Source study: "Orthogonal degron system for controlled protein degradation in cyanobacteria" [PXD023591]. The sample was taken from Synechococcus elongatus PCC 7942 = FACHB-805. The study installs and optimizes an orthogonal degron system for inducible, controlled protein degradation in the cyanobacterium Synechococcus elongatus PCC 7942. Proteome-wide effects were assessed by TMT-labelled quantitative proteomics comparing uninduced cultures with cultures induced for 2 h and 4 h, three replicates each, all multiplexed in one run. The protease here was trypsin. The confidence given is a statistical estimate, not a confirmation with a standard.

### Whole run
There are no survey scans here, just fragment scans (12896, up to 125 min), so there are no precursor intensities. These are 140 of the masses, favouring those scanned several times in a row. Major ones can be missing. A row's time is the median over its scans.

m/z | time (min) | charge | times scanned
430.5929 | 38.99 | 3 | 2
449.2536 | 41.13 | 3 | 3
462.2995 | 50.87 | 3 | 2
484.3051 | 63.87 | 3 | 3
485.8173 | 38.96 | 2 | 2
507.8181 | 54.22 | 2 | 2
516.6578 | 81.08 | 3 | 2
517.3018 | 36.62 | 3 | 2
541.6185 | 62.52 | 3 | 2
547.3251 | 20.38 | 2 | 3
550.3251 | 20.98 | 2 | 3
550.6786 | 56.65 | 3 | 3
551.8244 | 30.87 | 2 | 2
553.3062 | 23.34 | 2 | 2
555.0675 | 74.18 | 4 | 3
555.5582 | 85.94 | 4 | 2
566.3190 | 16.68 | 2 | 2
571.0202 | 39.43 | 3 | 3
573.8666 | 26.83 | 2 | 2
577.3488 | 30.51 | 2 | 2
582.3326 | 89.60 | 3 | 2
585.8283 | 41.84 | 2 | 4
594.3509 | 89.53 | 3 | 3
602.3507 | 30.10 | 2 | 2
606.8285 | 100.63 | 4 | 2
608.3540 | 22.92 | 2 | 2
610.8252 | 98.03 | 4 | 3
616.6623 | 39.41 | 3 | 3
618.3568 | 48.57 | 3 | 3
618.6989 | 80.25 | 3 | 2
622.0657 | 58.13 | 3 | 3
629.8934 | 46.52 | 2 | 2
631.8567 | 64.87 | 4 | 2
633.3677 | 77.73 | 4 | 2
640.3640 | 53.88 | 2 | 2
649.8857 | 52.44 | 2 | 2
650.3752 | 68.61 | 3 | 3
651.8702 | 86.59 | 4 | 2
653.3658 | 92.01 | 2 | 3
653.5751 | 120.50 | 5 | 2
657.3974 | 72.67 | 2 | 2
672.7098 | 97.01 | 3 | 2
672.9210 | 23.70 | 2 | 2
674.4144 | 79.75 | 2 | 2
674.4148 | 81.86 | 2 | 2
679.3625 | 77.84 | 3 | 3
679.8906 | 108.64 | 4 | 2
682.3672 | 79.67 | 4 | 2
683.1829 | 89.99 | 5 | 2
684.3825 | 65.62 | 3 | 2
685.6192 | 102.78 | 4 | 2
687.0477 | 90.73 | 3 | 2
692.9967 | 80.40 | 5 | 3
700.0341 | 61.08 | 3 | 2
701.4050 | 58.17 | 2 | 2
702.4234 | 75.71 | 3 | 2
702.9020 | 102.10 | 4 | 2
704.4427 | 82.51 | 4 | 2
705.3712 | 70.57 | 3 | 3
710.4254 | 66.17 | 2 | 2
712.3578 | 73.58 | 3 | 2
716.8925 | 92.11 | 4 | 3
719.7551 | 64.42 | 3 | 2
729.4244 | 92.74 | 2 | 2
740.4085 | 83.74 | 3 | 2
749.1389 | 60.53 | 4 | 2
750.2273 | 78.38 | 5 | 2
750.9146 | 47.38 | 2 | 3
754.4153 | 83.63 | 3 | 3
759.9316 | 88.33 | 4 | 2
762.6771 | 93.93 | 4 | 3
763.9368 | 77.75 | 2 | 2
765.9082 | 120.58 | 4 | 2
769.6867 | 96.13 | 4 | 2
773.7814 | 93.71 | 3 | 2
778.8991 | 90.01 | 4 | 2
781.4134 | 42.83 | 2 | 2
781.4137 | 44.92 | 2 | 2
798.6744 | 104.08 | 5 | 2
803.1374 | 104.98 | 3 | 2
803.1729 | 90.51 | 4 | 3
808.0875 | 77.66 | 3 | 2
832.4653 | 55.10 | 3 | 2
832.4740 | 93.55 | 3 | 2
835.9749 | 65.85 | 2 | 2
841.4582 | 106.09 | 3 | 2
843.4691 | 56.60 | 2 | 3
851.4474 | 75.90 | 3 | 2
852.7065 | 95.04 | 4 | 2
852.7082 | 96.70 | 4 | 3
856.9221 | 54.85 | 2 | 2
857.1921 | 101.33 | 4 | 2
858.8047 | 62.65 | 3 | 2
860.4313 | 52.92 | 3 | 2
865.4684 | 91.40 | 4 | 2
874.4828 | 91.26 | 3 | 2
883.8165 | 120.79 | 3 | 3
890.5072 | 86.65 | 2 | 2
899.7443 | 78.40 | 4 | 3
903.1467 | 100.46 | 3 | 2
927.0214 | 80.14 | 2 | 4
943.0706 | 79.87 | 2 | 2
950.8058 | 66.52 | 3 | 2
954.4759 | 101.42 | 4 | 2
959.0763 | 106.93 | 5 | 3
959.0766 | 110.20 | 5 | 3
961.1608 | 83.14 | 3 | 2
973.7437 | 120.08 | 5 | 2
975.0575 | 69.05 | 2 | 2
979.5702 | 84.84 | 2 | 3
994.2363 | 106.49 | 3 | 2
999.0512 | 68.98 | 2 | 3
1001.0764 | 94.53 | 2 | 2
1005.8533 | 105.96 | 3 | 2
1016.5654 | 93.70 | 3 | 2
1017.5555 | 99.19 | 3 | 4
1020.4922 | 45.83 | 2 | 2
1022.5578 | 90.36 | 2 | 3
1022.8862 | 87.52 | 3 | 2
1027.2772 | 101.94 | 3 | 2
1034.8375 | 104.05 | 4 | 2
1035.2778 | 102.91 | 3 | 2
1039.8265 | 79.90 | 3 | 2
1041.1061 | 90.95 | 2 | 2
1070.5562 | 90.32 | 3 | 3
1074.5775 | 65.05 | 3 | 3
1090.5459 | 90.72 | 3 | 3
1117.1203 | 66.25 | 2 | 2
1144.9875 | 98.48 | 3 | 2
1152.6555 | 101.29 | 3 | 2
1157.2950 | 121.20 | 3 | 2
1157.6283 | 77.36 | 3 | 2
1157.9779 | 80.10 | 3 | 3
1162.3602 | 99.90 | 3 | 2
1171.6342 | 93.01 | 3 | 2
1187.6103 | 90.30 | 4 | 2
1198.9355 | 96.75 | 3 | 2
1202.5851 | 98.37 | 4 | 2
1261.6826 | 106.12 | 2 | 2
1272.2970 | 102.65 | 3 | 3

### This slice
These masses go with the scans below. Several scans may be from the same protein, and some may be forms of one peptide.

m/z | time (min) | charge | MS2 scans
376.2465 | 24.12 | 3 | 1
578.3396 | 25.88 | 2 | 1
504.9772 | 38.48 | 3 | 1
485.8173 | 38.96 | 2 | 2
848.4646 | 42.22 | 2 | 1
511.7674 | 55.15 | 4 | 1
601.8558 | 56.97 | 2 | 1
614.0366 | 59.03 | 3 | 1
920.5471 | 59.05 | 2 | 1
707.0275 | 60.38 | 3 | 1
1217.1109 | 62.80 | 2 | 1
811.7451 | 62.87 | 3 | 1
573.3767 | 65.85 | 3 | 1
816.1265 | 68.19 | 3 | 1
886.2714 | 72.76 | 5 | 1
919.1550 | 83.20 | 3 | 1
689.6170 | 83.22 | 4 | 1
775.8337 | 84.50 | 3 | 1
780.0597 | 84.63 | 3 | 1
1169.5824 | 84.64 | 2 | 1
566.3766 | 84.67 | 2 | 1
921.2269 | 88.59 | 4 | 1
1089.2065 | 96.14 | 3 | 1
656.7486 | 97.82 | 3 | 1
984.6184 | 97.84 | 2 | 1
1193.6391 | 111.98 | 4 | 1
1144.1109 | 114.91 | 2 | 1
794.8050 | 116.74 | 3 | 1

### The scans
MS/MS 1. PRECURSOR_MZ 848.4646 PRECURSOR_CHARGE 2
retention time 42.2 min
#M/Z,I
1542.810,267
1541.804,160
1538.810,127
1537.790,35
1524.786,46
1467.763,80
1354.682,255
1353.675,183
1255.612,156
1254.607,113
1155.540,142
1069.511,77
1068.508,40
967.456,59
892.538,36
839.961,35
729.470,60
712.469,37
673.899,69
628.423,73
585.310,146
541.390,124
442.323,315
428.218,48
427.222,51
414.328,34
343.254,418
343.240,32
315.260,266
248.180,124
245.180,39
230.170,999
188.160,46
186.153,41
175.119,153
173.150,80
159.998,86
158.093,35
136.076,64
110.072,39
Proposed peptides: {"[+229.1629]-IVVSTYQSASGAGAR": "99%"}
Source protein: Aspartate-semialdehyde dehydrogenase (asd, Q31M41)
Fragment ions:
136.076 → imm(Y)
158.093 → y1-NH3
175.119 → y1
230.170 → whole tag
315.260 → a1
343.254 → b1
414.328 → a2
442.323 → b2
541.390 → b3
628.423 → b4
729.470 → b5
892.538 → b6
967.456 → y10
1068.508 → y11
1155.540 → y12
1254.607 → y13
1255.612 → y13 13C
1353.675 → y14
1354.682 → y14 13C

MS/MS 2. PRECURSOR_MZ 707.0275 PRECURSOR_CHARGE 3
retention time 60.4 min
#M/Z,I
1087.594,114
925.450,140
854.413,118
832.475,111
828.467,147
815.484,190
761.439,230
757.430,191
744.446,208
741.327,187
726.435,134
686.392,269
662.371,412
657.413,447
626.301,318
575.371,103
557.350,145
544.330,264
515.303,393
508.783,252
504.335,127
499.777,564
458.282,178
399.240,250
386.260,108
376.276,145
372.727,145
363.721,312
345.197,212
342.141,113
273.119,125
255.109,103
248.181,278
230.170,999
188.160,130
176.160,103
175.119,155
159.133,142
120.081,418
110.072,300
Proposed peptides: {"[+229.1629]-AVDFVAGGTFAIDGHQER": "99%"}
Source protein: Cell division protein SepF (sepF, Q31LI0)
Fragment ions:
110.072 → imm(H)
120.081 → imm(F)
175.119 → y1
230.170 → whole tag
515.303 → b3
626.301 → y5
662.371 → b4
741.327 → y6
761.439 → b5
832.475 → b6
854.413 → y7
925.450 → y8

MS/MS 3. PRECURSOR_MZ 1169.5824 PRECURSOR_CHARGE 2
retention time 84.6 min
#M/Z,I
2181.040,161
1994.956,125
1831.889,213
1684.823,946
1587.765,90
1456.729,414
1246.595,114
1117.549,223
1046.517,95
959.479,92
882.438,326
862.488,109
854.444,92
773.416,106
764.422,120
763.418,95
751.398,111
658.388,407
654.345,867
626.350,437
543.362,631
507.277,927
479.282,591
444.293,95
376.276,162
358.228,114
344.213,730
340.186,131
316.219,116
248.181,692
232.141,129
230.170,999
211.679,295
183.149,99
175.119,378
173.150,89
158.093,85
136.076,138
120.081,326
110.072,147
Proposed peptides: {"[+229.1629]-NYFPMPIEASGEDDVLVGR": "99%"}
Source protein: Aspartate-semialdehyde dehydrogenase (asd, Q31M41)
Fragment ions:
120.081 → imm(F)
136.076 → imm(Y)
158.093 → y1-NH3
175.119 → y1
230.170 → whole tag
232.141 → y2
316.219 → a1
340.186 → int(PIE)
344.213 → b1
444.293 → y4
479.282 → a2
507.277 → b2
543.362 → y5
626.350 → a3
654.345 → b3
658.388 → y6
751.398 → b4
773.416 → y7
854.444 → a5
882.438 → b5
959.479 → y9
1046.517 → y10
1117.549 → y11
1246.595 → y12
1456.729 → y14
1587.765 → y15
1684.823 → y16
1831.889 → y17
1994.956 → y18

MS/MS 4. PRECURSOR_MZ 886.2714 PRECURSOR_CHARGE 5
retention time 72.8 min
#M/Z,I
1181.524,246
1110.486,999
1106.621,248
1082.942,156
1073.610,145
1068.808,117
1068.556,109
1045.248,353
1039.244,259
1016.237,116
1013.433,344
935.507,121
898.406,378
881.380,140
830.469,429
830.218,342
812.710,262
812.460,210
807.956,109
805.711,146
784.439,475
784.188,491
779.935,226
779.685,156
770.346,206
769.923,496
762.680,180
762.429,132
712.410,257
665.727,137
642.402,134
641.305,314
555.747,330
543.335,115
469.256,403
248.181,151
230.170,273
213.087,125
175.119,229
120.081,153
Proposed peptides: {"[+229.1629]-AIEVVNVTRPDDVK[+229.1629]PAENREELLSIAPDQEGDFFR": "90%"}
Source protein: Aspartyl/glutamyl-tRNA(Asn/Gln) amidotransferase subunit C (gatC, Q31KR7)
Fragment ions:
120.081 → imm(F)
175.119 → y1
213.087 → int(PD)
230.170 → whole tag
469.256 → y3
543.335 → b3
555.747 → y9 2+
641.305 → y5
642.402 → b4
665.727 → b14 3+
712.410 → b11 2+
769.923 → b12 2+
770.346 → y6
784.439 → int(PDDVK[+229.1629])
881.380 → y7-NH3
898.406 → y7
1013.433 → y8
1016.237 → b23 3+
1045.248 → b24 3+
1073.610 → b16-NH3 2+
1082.942 → b25 3+
1106.621 → b26 3+
1110.486 → y9
1181.524 → y10

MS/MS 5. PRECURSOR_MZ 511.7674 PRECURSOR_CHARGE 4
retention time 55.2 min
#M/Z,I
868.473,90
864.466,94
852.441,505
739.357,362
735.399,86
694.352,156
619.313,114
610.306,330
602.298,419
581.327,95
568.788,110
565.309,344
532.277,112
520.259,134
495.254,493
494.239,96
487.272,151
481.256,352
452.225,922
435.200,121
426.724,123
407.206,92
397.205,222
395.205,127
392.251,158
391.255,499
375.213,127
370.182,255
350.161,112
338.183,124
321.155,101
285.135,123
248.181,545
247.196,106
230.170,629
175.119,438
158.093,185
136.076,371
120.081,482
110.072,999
Proposed peptides: {"[+229.1629]-AADDHLHFTLELGGYR": "99%"}
Source protein: Single-stranded nucleic acid binding R3H (Synpcc7942_1618, Q31MS1)
Fragment ions:
110.072 → imm(H)
120.081 → imm(F)
136.076 → imm(Y)
158.093 → y1-NH3
175.119 → y1
230.170 → whole tag
285.135 → int(HF)
321.155 → y2-NH3
338.183 → y2
370.182 → b5 2+
395.205 → y3
426.724 → b6 2+
435.200 → y4-NH3
452.225 → y4
487.272 → b3
495.254 → b7 2+
565.309 → y5
568.788 → b8 2+
602.298 → b4
610.306 → b9-H2O 2+
619.313 → b9 2+
694.352 → y6
739.357 → b5
852.441 → b6

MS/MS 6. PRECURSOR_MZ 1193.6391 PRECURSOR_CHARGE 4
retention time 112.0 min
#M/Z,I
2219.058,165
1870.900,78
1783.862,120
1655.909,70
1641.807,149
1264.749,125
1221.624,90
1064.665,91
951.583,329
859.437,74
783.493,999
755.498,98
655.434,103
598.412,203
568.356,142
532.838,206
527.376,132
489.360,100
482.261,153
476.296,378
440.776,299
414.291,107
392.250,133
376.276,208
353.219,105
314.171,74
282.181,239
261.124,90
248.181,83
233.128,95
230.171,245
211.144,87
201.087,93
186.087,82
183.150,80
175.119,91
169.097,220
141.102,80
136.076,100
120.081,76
Proposed peptides: {"[+229.1629]-AILAGQPAIAEILPYPLAFNLFPHNSPLTESGYC[+57.0215]EEELK[+229.1629]": "90%"}
Source protein: Aspartate-semialdehyde dehydrogenase (asd, Q31M41)
Fragment ions:
120.081 → imm(F)
136.076 → imm(Y)
141.102 → int(PA-CO)
169.097 → int(PA)
183.150 → int(LP-CO)
186.087 → int(GQ)
201.087 → int(AE)
211.144 → int(LP)
230.171 → whole tag
233.128 → int(PY-CO)
261.124 → int(PY)
282.181 → int(PAI)
314.171 → int(IAE)
353.219 → int(PAIA)
376.276 → y1
414.291 → b2
482.261 → int(PAIAE)
489.360 → y2
527.376 → b3
598.412 → b4
655.434 → b5
755.498 → a6
783.493 → b6
951.583 → b8
1064.665 → b9
1264.749 → b11
1783.862 → y13
1870.900 → y14
2219.058 → y17

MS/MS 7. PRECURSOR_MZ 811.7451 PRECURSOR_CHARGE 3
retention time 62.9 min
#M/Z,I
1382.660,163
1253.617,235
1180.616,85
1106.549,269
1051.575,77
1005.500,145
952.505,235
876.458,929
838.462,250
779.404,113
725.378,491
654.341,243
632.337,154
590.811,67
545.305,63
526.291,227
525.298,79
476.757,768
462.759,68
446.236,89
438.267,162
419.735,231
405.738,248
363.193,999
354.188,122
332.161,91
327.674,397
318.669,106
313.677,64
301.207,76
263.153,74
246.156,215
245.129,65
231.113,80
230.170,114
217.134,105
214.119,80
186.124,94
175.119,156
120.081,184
Proposed peptides: {"[+229.1629]-AHSEAINVEFTEPFSVAEAR": "99%"}
Source protein: Aspartate-semialdehyde dehydrogenase (asd, Q31M41)
Fragment ions:
120.081 → imm(F)
175.119 → y1
186.124 → int(NV-CO)
214.119 → int(NV)
217.134 → int(PF-CO)
230.170 → whole tag
245.129 → int(PF)
246.156 → y2
263.153 → b3 2+
301.207 → b1
318.669 → b4-H2O 2+
327.674 → b4 2+
332.161 → int(PFS)
354.188 → b5-H2O 2+
363.193 → b5 2+
419.735 → b6 2+
438.267 → b2
446.236 → y4
476.757 → b7 2+
525.298 → b3
526.291 → b8 2+
545.305 → y5
590.811 → b9 2+
632.337 → y6
654.341 → b4
725.378 → b5
779.404 → y7
838.462 → b6
876.458 → y8
952.505 → b7
1005.500 → y9
1051.575 → b8
1106.549 → y10
1180.616 → b9
1253.617 → y11
1382.660 → y12

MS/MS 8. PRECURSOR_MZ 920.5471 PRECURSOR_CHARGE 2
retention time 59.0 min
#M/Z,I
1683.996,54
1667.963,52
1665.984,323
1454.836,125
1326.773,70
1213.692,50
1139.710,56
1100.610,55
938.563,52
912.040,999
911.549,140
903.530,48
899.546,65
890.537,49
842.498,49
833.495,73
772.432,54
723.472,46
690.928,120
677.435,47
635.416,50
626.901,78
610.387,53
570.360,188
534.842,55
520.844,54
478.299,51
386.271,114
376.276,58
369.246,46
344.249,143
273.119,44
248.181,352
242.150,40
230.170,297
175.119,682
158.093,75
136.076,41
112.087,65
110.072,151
Proposed peptides: {"[+229.1629]-RQLLSQIAIQVADR": "99%"}
Source protein: Single-stranded nucleic acid binding R3H (Synpcc7942_1618, Q31MS1)
Fragment ions:
112.087 → imm(R-NH3)
158.093 → y1-NH3
175.119 → y1
230.170 → whole tag
242.150 → int(QL)
273.119 → y2-NH3
386.271 → b1
534.842 → b7 2+
570.360 → b8 2+
610.387 → b3-NH3
626.901 → b9 2+
690.928 → b10 2+
723.472 → b4-NH3
772.432 → y7
833.495 → b13 2+
911.549 → p-H2O 2+
912.040 → p-NH3 2+
938.563 → b6-NH3
1100.610 → y10
1139.710 → b8
1213.692 → y11
1326.773 → y12
1454.836 → y13
1665.984 → b13

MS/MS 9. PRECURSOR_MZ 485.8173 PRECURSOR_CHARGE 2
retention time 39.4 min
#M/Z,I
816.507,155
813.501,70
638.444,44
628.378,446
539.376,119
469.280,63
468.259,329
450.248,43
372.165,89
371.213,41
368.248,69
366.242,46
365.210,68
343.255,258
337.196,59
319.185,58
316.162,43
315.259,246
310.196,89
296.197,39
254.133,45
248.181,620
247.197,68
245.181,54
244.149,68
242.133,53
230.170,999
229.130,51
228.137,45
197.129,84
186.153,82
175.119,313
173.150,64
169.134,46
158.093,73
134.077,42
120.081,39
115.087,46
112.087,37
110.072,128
Proposed peptides: {"[+229.1629]-IPVVSAR": "55%"}
Source protein: Protein translocase subunit SecY (secY, P0A4H0), if the peptide is right
Fragment ions:
112.087 → imm(R-NH3)
158.093 → y1-NH3
175.119 → y1
229.130 → y2-NH3
230.170 → whole tag
296.197 → int(PVV)
315.259 → a1
316.162 → y3-NH3
343.255 → b1
539.376 → b3
628.378 → y6
638.444 → b4

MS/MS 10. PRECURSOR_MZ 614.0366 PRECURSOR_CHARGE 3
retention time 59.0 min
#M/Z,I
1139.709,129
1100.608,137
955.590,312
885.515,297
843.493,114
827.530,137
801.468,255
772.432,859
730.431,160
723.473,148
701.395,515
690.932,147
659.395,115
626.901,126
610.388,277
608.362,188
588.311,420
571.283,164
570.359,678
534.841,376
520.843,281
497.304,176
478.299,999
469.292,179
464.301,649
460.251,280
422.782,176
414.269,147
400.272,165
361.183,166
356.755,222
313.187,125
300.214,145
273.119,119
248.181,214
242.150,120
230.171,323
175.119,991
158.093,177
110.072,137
The same neutral mass as scan 8, in a different charge state and at about the same time. Recurring here: that scan's b7 2+, b8, b8 2+, b9 2+, b10 2+, y1, y7 and y10.
Proposed peptides: {"[+229.1629]-RQLLSQIAIQVADR": "99%"}
Source protein: Single-stranded nucleic acid binding R3H (Synpcc7942_1618, Q31MS1)
Fragment ions:
158.093 → y1-NH3
175.119 → y1
230.171 → whole tag
242.150 → int(QL)
273.119 → y2-NH3
313.187 → int(QIA)
361.183 → y3
414.269 → b5 2+
460.251 → y4
469.292 → b6-H2O 2+
478.299 → b6 2+
497.304 → b2-NH3
534.841 → b7 2+
570.359 → b8 2+
571.283 → y5-NH3
588.311 → y5
608.362 → p-NH3 3+
610.388 → b3-NH3
626.901 → b9 2+
690.932 → b10 2+
701.395 → y6
723.473 → b4-NH3
772.432 → y7
827.530 → b5
885.515 → y8
955.590 → b6
1100.608 → y10
1139.709 → b8

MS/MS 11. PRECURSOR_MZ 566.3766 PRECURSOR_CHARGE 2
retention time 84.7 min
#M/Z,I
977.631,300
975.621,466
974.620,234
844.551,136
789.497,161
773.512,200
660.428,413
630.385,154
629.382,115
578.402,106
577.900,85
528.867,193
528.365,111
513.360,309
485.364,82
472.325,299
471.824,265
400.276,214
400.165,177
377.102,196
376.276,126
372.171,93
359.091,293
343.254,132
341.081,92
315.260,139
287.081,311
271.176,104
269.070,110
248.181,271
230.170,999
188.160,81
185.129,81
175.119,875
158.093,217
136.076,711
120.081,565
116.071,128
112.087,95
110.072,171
Proposed peptides: {"[+229.1629]-LGLFLALR": "99%"}
Source protein: Uncharacterized protein (Synpcc7942_0210, Q31RS7)
Fragment ions:
112.087 → imm(R-NH3)
120.081 → imm(F)
158.093 → y1-NH3
175.119 → y1
230.170 → whole tag
271.176 → y2-NH3
315.260 → a1
343.254 → b1
400.276 → b2
472.325 → y4
485.364 → a3
513.360 → b3
660.428 → b4
773.512 → b5
789.497 → y7
844.551 → b6

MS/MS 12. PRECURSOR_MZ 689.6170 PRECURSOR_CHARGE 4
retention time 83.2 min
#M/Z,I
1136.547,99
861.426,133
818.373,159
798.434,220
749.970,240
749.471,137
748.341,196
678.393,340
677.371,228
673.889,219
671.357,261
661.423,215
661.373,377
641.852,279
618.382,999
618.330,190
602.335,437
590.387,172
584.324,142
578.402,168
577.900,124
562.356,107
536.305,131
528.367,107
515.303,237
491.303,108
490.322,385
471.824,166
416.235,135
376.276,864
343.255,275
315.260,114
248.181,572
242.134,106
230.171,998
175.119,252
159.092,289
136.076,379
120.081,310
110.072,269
Proposed peptides: {"[+229.1629]-IRQDLSEPNALELWIC[+57.0215]GDQIR": "90%"}
Source protein: Aspartate-semialdehyde dehydrogenase (asd, Q31M41)
Fragment ions:
159.092 → imm(W)
175.119 → y1
230.171 → whole tag
315.260 → a1
343.255 → b1
536.305 → b7 2+
641.852 → b9 2+
677.371 → b10 2+
748.341 → y6
798.434 → b12 2+
861.426 → y7

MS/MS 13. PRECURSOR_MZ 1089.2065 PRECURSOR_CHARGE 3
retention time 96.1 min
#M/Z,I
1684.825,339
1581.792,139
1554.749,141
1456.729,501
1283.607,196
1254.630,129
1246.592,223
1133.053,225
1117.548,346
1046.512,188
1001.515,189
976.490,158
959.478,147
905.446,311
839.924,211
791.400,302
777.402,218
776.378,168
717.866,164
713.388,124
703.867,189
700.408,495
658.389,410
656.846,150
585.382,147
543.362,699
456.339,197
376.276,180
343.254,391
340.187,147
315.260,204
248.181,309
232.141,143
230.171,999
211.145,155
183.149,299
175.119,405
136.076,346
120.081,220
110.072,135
Compared with scan 3, this peptide measures about 927.45 Da heavier. Shared peaks include scan 3's y5, y6, y9, y10, y11, y12, y14 and y16. Shifted by that mass: scan 3's b3 to 1581.792 (b10 here).
Proposed peptides: {"[+229.1629]-LLEDWDRNYFPMPIEASGEDDVLVGR": "99%"}
Source protein: Aspartate-semialdehyde dehydrogenase (asd, Q31M41)
Fragment ions:
120.081 → imm(F)
136.076 → imm(Y)
175.119 → y1
183.149 → int(PI-CO)
211.145 → int(PI)
230.171 → whole tag
232.141 → y2
315.260 → a1
340.187 → int(PIE)
343.254 → b1
456.339 → b2
543.362 → y5
585.382 → b3
658.389 → y6
700.408 → b4
717.866 → b9 2+
791.400 → b10 2+
839.924 → b11 2+
905.446 → b12 2+
959.478 → y9
1001.515 → b6
1046.512 → y10
1117.548 → y11
1133.053 → y20 2+
1246.592 → y12
1254.630 → b8-NH3
1283.607 → y22 2+
1456.729 → y14
1581.792 → b10
1684.825 → y16

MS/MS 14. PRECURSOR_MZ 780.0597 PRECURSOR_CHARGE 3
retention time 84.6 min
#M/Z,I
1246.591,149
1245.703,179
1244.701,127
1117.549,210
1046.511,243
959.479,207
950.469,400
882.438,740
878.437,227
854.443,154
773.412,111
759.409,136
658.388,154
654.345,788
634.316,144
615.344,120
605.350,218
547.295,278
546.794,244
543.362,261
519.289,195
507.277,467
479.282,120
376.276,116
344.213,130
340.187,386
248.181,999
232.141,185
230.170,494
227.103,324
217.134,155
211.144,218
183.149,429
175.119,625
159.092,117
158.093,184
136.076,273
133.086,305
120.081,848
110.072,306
The same neutral mass as scan 3, at another charge and at about the same time. Shared peaks include scan 3's y2, y5, y6, y7, y9, y10, y11 and y12.
Proposed peptides: {"[+229.1629]-NYFPMPIEASGEDDVLVGR": "99%"}
Source protein: Aspartate-semialdehyde dehydrogenase (asd, Q31M41)
Fragment ions:
120.081 → imm(F)
136.076 → imm(Y)
158.093 → y1-NH3
175.119 → y1
183.149 → int(PI-CO)
211.144 → int(PI)
230.170 → whole tag
232.141 → y2
340.187 → int(PIE)
344.213 → b1
479.282 → a2
507.277 → b2
543.362 → y5
654.345 → b3
658.388 → y6
773.412 → y7
854.443 → a5
882.438 → b5
959.479 → y9
1046.511 → y10
1117.549 → y11
1246.591 → y12

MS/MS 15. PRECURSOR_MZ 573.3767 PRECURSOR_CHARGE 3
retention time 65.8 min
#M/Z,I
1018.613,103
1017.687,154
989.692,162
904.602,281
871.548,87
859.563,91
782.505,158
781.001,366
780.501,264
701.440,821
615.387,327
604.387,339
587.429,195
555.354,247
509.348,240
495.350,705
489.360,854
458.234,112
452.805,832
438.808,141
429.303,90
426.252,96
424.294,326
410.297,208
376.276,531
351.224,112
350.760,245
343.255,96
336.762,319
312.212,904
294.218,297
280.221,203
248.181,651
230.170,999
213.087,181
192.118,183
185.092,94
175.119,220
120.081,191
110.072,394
Proposed peptides: {"[+229.1629]-K[+229.1629]IFGLPDLK[+229.1629]": "99%"}
Source protein: Aspartate-semialdehyde dehydrogenase (asd, Q31M41)
Fragment ions:
120.081 → imm(F)
185.092 → int(PD-CO)
213.087 → int(PD)
230.170 → whole tag
294.218 → b1 2+
350.760 → b2 2+
351.224 → y4 2+
376.276 → y1
424.294 → b3 2+
452.805 → b4 2+
489.360 → y2
509.348 → b5 2+
587.429 → b1
604.387 → y3
615.387 → b7 2+
701.440 → y4
859.563 → p 2+
871.548 → y6
904.602 → b4
989.692 → a5
1017.687 → b5
1018.613 → y7

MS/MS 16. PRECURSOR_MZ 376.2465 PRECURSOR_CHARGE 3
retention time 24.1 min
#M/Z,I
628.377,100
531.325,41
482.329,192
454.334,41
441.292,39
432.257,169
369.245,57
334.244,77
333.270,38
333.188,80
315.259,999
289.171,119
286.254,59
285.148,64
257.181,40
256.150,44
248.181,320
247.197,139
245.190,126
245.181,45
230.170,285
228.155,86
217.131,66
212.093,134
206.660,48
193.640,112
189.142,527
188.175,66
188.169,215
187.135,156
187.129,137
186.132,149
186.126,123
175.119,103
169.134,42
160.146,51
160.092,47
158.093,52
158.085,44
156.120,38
Proposed peptides: {"[+229.1629]-RIPVVSAR": "99%"}
Source protein: Protein translocase subunit SecY (secY, P0A4H0)
Fragment ions:
158.093 → y1-NH3
175.119 → y1
193.640 → b1 2+
230.170 → whole tag
333.188 → y3
432.257 → y4
441.292 → b6 2+
482.329 → b2-NH3
531.325 → y5
628.377 → y6

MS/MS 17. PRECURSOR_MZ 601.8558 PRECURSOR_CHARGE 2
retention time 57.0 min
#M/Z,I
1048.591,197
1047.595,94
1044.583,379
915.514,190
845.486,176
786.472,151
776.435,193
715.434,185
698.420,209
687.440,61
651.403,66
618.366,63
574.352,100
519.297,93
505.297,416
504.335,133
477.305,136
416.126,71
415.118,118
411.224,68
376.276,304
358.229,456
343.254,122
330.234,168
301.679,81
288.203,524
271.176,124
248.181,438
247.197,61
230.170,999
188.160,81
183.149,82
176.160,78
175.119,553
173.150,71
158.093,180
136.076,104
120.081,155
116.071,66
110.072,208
Proposed peptides: {"[+229.1629]-QFPIAELR": "99%"}
Source protein: Aspartate-semialdehyde dehydrogenase (asd, Q31M41)
Fragment ions:
120.081 → imm(F)
158.093 → y1-NH3
175.119 → y1
230.170 → whole tag
271.176 → y2-NH3
288.203 → y2
330.234 → a1
358.229 → b1
411.224 → int(PIAE)
477.305 → a2
505.297 → b2
574.352 → a3
687.440 → a4
698.420 → y6
715.434 → b4
786.472 → b5
845.486 → y7
915.514 → b6

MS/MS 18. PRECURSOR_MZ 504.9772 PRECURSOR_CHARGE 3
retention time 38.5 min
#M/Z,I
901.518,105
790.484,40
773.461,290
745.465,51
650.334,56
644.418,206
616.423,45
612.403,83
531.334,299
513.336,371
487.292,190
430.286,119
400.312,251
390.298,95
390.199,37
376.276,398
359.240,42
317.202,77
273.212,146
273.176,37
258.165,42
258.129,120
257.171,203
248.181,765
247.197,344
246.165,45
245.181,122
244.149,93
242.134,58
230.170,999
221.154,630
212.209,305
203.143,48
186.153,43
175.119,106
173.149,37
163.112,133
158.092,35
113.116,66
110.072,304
Proposed peptides: {"[+229.1629]-SITLEQVHK[+229.1629]": "99%"}
Source protein: Aspartyl/glutamyl-tRNA(Asn/Gln) amidotransferase subunit C (gatC, Q31KR7)
Fragment ions:
110.072 → imm(H)
230.170 → whole tag
257.171 → y2 2+
317.202 → b1
376.276 → y1
430.286 → b2
513.336 → y2
531.334 → b3
612.403 → y3
616.423 → a4
644.418 → b4
745.465 → a5
773.461 → b5
901.518 → b6

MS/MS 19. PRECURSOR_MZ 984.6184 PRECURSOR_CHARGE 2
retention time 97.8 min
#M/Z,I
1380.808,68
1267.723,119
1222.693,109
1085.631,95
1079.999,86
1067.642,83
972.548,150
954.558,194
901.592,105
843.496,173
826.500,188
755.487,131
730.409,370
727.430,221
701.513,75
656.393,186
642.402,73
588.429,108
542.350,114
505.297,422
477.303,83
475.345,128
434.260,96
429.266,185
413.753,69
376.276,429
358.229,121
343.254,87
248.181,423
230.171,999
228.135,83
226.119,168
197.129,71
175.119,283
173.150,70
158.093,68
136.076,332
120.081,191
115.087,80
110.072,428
Proposed peptides: {"[+229.1629]-GAALNAVQIAELLVK[+229.1629]": "99%"}
Source protein: Aspartate-semialdehyde dehydrogenase (asd, Q31M41)
Fragment ions:
230.171 → whole tag
358.229 → b2
376.276 → y1
429.266 → b3
475.345 → y2
542.350 → b4
588.429 → y3
656.393 → b5
701.513 → y4
727.430 → b6
826.500 → b7
901.592 → y6
954.558 → b8
1067.642 → b9
1267.723 → b11
1380.808 → b12

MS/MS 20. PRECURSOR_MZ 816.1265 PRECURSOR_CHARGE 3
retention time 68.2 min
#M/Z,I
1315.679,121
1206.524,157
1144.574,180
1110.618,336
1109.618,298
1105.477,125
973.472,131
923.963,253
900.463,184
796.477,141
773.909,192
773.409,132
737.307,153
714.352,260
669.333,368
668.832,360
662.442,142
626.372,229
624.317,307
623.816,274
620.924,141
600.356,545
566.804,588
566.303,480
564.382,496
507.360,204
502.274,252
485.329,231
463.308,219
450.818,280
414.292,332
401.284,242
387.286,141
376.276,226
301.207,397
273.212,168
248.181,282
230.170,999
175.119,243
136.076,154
Proposed peptides: {"[+229.1629]-K[+229.1629]TIVLNLTMMEPDQAQR": "99%"}
Source protein: Cell division protein SepF (sepF, Q31LI0)
Fragment ions:
175.119 → y1
230.170 → whole tag
401.284 → b3 2+
450.818 → b4 2+
502.274 → y4
507.360 → b5 2+
564.382 → b6 2+
620.924 → b7 2+
662.442 → b8-H2O 2+
714.352 → y6
1105.477 → y9
1206.524 → y10

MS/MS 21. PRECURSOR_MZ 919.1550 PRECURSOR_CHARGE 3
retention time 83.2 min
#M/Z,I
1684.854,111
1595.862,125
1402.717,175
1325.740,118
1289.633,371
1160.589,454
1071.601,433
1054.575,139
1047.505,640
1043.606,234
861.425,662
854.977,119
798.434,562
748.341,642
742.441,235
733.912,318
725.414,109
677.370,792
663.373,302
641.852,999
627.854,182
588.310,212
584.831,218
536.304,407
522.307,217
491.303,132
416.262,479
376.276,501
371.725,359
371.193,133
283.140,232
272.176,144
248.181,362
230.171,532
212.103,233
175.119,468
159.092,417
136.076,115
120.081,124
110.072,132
The same neutral mass as scan 12, at another charge and at about the same time. Recurring here: that scan's b7 2+, b9 2+, b10 2+, b12 2+, y1, y6 and y7.
Proposed peptides: {"[+229.1629]-IRQDLSEPNALELWIC[+57.0215]GDQIR": "99%"}
Source protein: Aspartate-semialdehyde dehydrogenase (asd, Q31M41)
Fragment ions:
159.092 → imm(W)
175.119 → y1
212.103 → int(PN)
230.171 → whole tag
283.140 → int(PNA)
371.725 → b4 2+
416.262 → y3
536.304 → b7 2+
584.831 → b8 2+
588.310 → y5
641.852 → b9 2+
677.370 → b10 2+
725.414 → b4-NH3
733.912 → b11 2+
742.441 → b4
748.341 → y6
798.434 → b12 2+
854.977 → b13 2+
861.425 → y7
1043.606 → a7
1047.505 → y8
1054.575 → b7-NH3
1071.601 → b7
1160.589 → y9
1289.633 → y10
1402.717 → y11
1595.862 → b12
1684.854 → y14

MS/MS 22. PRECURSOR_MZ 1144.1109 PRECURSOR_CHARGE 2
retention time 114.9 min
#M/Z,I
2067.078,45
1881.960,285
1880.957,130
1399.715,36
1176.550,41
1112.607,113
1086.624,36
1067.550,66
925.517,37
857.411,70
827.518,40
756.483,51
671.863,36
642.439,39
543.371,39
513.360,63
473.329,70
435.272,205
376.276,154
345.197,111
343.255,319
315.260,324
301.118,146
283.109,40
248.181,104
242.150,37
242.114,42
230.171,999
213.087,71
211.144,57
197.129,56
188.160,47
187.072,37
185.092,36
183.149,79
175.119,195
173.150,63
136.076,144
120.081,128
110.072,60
Proposed peptides: {"[+229.1629]-IPSGLQNFM[+15.9949]EYVLDFIR": "90%"}
Source protein: ATP synthase subunit a (atpB, Q31RF6)
Fragment ions:
120.081 → imm(F)
136.076 → imm(Y)
175.119 → y1
230.171 → whole tag
242.114 → int(PSG)
315.260 → a1
343.255 → b1
435.272 → y3
925.517 → y7
1086.624 → b8
1880.957 → y16-CH4SO
1881.960 → y16-CH4SO 13C

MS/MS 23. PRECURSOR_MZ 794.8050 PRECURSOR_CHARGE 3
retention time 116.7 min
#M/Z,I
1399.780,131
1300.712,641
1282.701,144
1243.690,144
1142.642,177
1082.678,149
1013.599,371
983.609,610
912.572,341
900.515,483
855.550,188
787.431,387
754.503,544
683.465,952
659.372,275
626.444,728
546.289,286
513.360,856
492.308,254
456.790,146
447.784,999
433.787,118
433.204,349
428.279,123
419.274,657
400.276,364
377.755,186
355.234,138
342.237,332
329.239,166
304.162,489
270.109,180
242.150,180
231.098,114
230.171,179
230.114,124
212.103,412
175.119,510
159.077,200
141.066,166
Proposed peptides: {"[+229.1629]-VAILGATGAVGTELLQILEER": "90%"}
Source protein: Aspartate-semialdehyde dehydrogenase (asd, Q31M41)
Fragment ions:
141.066 → int(TG-H2O)
159.077 → int(TG)
175.119 → y1
212.103 → int(GAT-H2O)
230.114 → int(GAT)
230.171 → whole tag
231.098 → int(TE)
242.150 → int(LQ)
304.162 → y2
329.239 → b1
355.234 → int(LLQ)
400.276 → b2
433.204 → y3
513.360 → b3
546.289 → y4
626.444 → b4
659.372 → y5
683.465 → b5
754.503 → b6
787.431 → y6
855.550 → b7
900.515 → y7
912.572 → b8
983.609 → b9
1013.599 → y8
1082.678 → b10
1142.642 → y9
1243.690 → y10
1282.701 → y11-H2O
1300.712 → y11
1399.780 → y12

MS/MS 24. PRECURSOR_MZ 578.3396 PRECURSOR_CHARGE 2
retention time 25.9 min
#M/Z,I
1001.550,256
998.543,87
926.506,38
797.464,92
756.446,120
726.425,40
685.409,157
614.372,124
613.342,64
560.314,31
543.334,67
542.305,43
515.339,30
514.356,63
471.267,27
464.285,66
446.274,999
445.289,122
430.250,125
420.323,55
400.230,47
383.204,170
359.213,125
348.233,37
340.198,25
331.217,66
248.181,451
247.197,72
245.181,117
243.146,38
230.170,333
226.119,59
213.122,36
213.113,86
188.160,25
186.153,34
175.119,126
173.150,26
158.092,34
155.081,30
Proposed peptides: {"[+229.1629]-EAIAAAPGAR": "99%"}
Source protein: Aspartate-semialdehyde dehydrogenase (asd, Q31M41)
Fragment ions:
158.092 → y1-NH3
175.119 → y1
226.119 → int(APG)
230.170 → whole tag
331.217 → a1
359.213 → b1
383.204 → y4-NH3
400.230 → y4
430.250 → b2
471.267 → y5
515.339 → a3
542.305 → y6
543.334 → b3
613.342 → y7
614.372 → b4
685.409 → b5
726.425 → y8
756.446 → b6
797.464 → y9

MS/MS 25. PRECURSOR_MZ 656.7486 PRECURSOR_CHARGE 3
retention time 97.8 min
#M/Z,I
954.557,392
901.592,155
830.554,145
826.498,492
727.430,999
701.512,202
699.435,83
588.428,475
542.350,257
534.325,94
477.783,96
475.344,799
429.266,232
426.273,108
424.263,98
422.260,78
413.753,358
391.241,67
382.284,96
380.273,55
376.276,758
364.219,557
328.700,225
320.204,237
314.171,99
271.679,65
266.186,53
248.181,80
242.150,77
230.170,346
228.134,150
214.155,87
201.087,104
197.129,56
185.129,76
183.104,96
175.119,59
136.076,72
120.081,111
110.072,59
Same neutral mass as scan 19, in a different charge state and at about the same time. The peaks in common include that scan's b6, b7, b8, y1, y2, y3, y4 and y6.
Proposed peptides: {"[+229.1629]-GAALNAVQIAELLVK[+229.1629]": "99%"}
Source protein: Aspartate-semialdehyde dehydrogenase (asd, Q31M41)
Fragment ions:
185.129 → int(AL)
201.087 → int(AE)
214.155 → int(QI-CO)
228.134 → int(LN)
230.170 → whole tag
242.150 → int(QI)
314.171 → int(IAE)
376.276 → y1
429.266 → b3
475.344 → y2
542.350 → b4
588.428 → y3
699.435 → a6
701.512 → y4
727.430 → b6
826.498 → b7
830.554 → y5
901.592 → y6
954.557 → b8

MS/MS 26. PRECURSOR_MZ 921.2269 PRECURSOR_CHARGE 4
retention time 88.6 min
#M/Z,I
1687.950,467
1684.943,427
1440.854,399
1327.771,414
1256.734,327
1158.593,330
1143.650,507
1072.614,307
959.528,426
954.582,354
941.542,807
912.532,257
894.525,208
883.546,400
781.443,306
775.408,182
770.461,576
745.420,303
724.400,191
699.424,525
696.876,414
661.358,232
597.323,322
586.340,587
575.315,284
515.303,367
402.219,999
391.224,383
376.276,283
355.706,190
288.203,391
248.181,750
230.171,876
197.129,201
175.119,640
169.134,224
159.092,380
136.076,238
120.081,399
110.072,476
Proposed peptides: {"[+229.1629]-THELALNQGQAWLTETLQLM[+15.9949]GC[+57.0215]PVAVSAELR": "90%"}
Source protein: Single-stranded nucleic acid binding R3H (Synpcc7942_1618, Q31MS1)
Fragment ions:
110.072 → imm(H)
159.092 → imm(W)
175.119 → y1
230.171 → whole tag
288.203 → y2
355.706 → b4 2+
391.224 → b5 2+
575.315 → y5
597.323 → b3
661.358 → b10 2+
696.876 → b11 2+
745.420 → y7
781.443 → b5
894.525 → b6
941.542 → y9
1158.593 → y11
Likely co-fragmented peptide: [+229.1629]-GDIALAIALSQQSLGR [z=2] - b2 402.219, b3 515.303, b4 586.340, b5 699.424, b6 770.461, y7 775.408, b7 883.546, b8 954.582, y9 959.528, y10 1072.614, y11 1143.650, y12 1256.734, y13 1327.771, y14 1440.854

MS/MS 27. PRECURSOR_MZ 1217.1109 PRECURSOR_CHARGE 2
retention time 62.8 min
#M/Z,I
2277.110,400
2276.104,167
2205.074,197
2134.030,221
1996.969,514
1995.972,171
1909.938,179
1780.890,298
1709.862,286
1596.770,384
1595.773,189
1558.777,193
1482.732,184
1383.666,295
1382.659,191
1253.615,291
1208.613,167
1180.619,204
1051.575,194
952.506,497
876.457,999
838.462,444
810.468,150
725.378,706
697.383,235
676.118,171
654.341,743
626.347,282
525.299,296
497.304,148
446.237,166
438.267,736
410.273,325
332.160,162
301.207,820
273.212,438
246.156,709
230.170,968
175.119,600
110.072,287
The same neutral mass as scan 7, at another charge and at about the same time. Shared peaks include that scan's b8, b9, y1, y2, y4, y8, y11 and y12.
Proposed peptides: {"[+229.1629]-AHSEAINVEFTEPFSVAEAR": "99%"}
Source protein: Aspartate-semialdehyde dehydrogenase (asd, Q31M41)
Fragment ions:
110.072 → imm(H)
175.119 → y1
230.170 → whole tag
246.156 → y2
273.212 → a1
301.207 → b1
332.160 → int(PFS)
410.273 → a2
438.267 → b2
446.237 → y4
497.304 → a3
525.299 → b3
626.347 → a4
654.341 → b4
697.383 → a5
725.378 → b5
810.468 → a6
838.462 → b6
876.457 → y8
952.506 → b7
1051.575 → b8
1180.619 → b9
1208.613 → p-NH3 2+
1253.615 → y11
1382.659 → y12
1383.666 → y12 13C
1595.773 → y14
1995.972 → y18

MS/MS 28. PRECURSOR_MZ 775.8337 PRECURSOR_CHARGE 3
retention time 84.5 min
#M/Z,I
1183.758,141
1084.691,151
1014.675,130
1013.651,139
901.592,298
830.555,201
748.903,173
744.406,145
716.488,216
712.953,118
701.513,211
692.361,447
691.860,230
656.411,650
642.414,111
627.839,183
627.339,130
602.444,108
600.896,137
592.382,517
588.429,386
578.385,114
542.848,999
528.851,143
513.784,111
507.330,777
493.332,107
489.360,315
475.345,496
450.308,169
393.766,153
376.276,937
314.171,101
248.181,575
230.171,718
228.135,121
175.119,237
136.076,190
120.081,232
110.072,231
Against scan 25, the neutral mass is about 357.26 Da heavier. Shared peaks include scan 25's y1, y2, y3, y4, y5 and y6. Moved by the same mass: scan 25's b6 to 1084.691 (b7 here), b7 to 1183.758 (b8 here).
Proposed peptides: {"[+229.1629]-K[+229.1629]GAALNAVQIAELLVK[+229.1629]": "99%"}
Source protein: Aspartate-semialdehyde dehydrogenase (asd, Q31M41)
Fragment ions:
228.135 → int(LN)
230.171 → whole tag
314.171 → int(IAE)
376.276 → y1
393.766 → b4 2+
450.308 → b5 2+
475.345 → y2
507.330 → b6 2+
542.848 → b7 2+
588.429 → y3
592.382 → b8 2+
656.411 → b9 2+
701.513 → y4
712.953 → b10 2+
830.555 → y5
901.592 → y6
1013.651 → b6
1014.675 → y7
1084.691 → b7
1183.758 → b8

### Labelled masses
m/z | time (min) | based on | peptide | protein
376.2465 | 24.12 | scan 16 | [+229.1629]-RIPVVSAR | secY
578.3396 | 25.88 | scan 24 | [+229.1629]-EAIAAAPGAR | asd
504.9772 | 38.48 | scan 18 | [+229.1629]-SITLEQVHK[+229.1629] | gatC
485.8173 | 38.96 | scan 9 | [+229.1629]-IPVVSAR (uncertain) | secY, if the peptide is right
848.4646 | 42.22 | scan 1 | [+229.1629]-IVVSTYQSASGAGAR | asd
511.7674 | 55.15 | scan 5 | [+229.1629]-AADDHLHFTLELGGYR | Single-stranded nucleic acid binding R3H (Q31MS1)
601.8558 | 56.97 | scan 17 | [+229.1629]-QFPIAELR | asd
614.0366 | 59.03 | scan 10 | [+229.1629]-RQLLSQIAIQVADR | Single-stranded nucleic acid binding R3H (Q31MS1)
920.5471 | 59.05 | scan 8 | [+229.1629]-RQLLSQIAIQVADR | Single-stranded nucleic acid binding R3H (Q31MS1)
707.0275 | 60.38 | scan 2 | [+229.1629]-AVDFVAGGTFAIDGHQER | sepF
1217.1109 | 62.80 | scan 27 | [+229.1629]-AHSEAINVEFTEPFSVAEAR | asd
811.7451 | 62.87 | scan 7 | [+229.1629]-AHSEAINVEFTEPFSVAEAR | asd
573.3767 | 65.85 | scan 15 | [+229.1629]-K[+229.1629]IFGLPDLK[+229.1629] | asd
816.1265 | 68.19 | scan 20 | [+229.1629]-K[+229.1629]TIVLNLTMMEPDQAQR | sepF
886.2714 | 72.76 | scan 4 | [+229.1629]-AIEVVNVTRPDDVK[+229.1629]PAENREELLSIAPDQEGDFFR | gatC
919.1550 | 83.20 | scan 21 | [+229.1629]-IRQDLSEPNALELWIC[+57.0215]GDQIR | asd
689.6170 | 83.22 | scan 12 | [+229.1629]-IRQDLSEPNALELWIC[+57.0215]GDQIR | asd
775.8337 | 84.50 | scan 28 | [+229.1629]-K[+229.1629]GAALNAVQIAELLVK[+229.1629] | asd
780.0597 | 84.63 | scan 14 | [+229.1629]-NYFPMPIEASGEDDVLVGR | asd
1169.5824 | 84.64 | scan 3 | [+229.1629]-NYFPMPIEASGEDDVLVGR | asd
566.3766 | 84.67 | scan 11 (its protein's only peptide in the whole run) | [+229.1629]-LGLFLALR | Uncharacterized protein (Q31RS7) (rests on one peptide)
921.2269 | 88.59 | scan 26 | [+229.1629]-THELALNQGQAWLTETLQLM[+15.9949]GC[+57.0215]PVAVSAELR | Single-stranded nucleic acid binding R3H (Q31MS1)
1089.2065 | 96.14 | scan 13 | [+229.1629]-LLEDWDRNYFPMPIEASGEDDVLVGR | asd
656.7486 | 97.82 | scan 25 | [+229.1629]-GAALNAVQIAELLVK[+229.1629] | asd
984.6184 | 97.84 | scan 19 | [+229.1629]-GAALNAVQIAELLVK[+229.1629] | asd
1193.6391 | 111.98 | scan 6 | [+229.1629]-AILAGQPAIAEILPYPLAFNLFPHNSPLTESGYC[+57.0215]EEELK[+229.1629] | asd
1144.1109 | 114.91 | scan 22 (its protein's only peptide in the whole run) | [+229.1629]-IPSGLQNFM[+15.9949]EYVLDFIR | atpB (rests on one peptide)
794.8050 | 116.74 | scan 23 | [+229.1629]-VAILGATGAVGTELLQILEER | asd

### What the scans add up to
- Scans 1, 3, 6, 7, 12, 13, 14, 15, 17, 19, 21, 23, 24, 25, 27 and 28: 12 peptides of Aspartate-semialdehyde dehydrogenase (asd, Q31M41). These scans cover residues 16-44, 160-174, 185-223, 230-238 and 251-343 of its 354 residues.
- Scans 2 and 20: 2 peptides of Cell division protein SepF (sepF, Q31LI0). These scans cover residues 100-134 of its 191 residues.
- Scans 4 and 18: 2 peptides of Aspartyl/glutamyl-tRNA(Asn/Gln) amidotransferase subunit C (gatC, Q31KR7). These scans cover residues 2-10 and 55-89 of its 96 residues.
- Scans 5, 8, 10 and 26: 3 peptides of Single-stranded nucleic acid binding R3H (Synpcc7942_1618, Q31MS1). These scans cover residues 2-32, 84-99 and 103-116 of its 168 residues.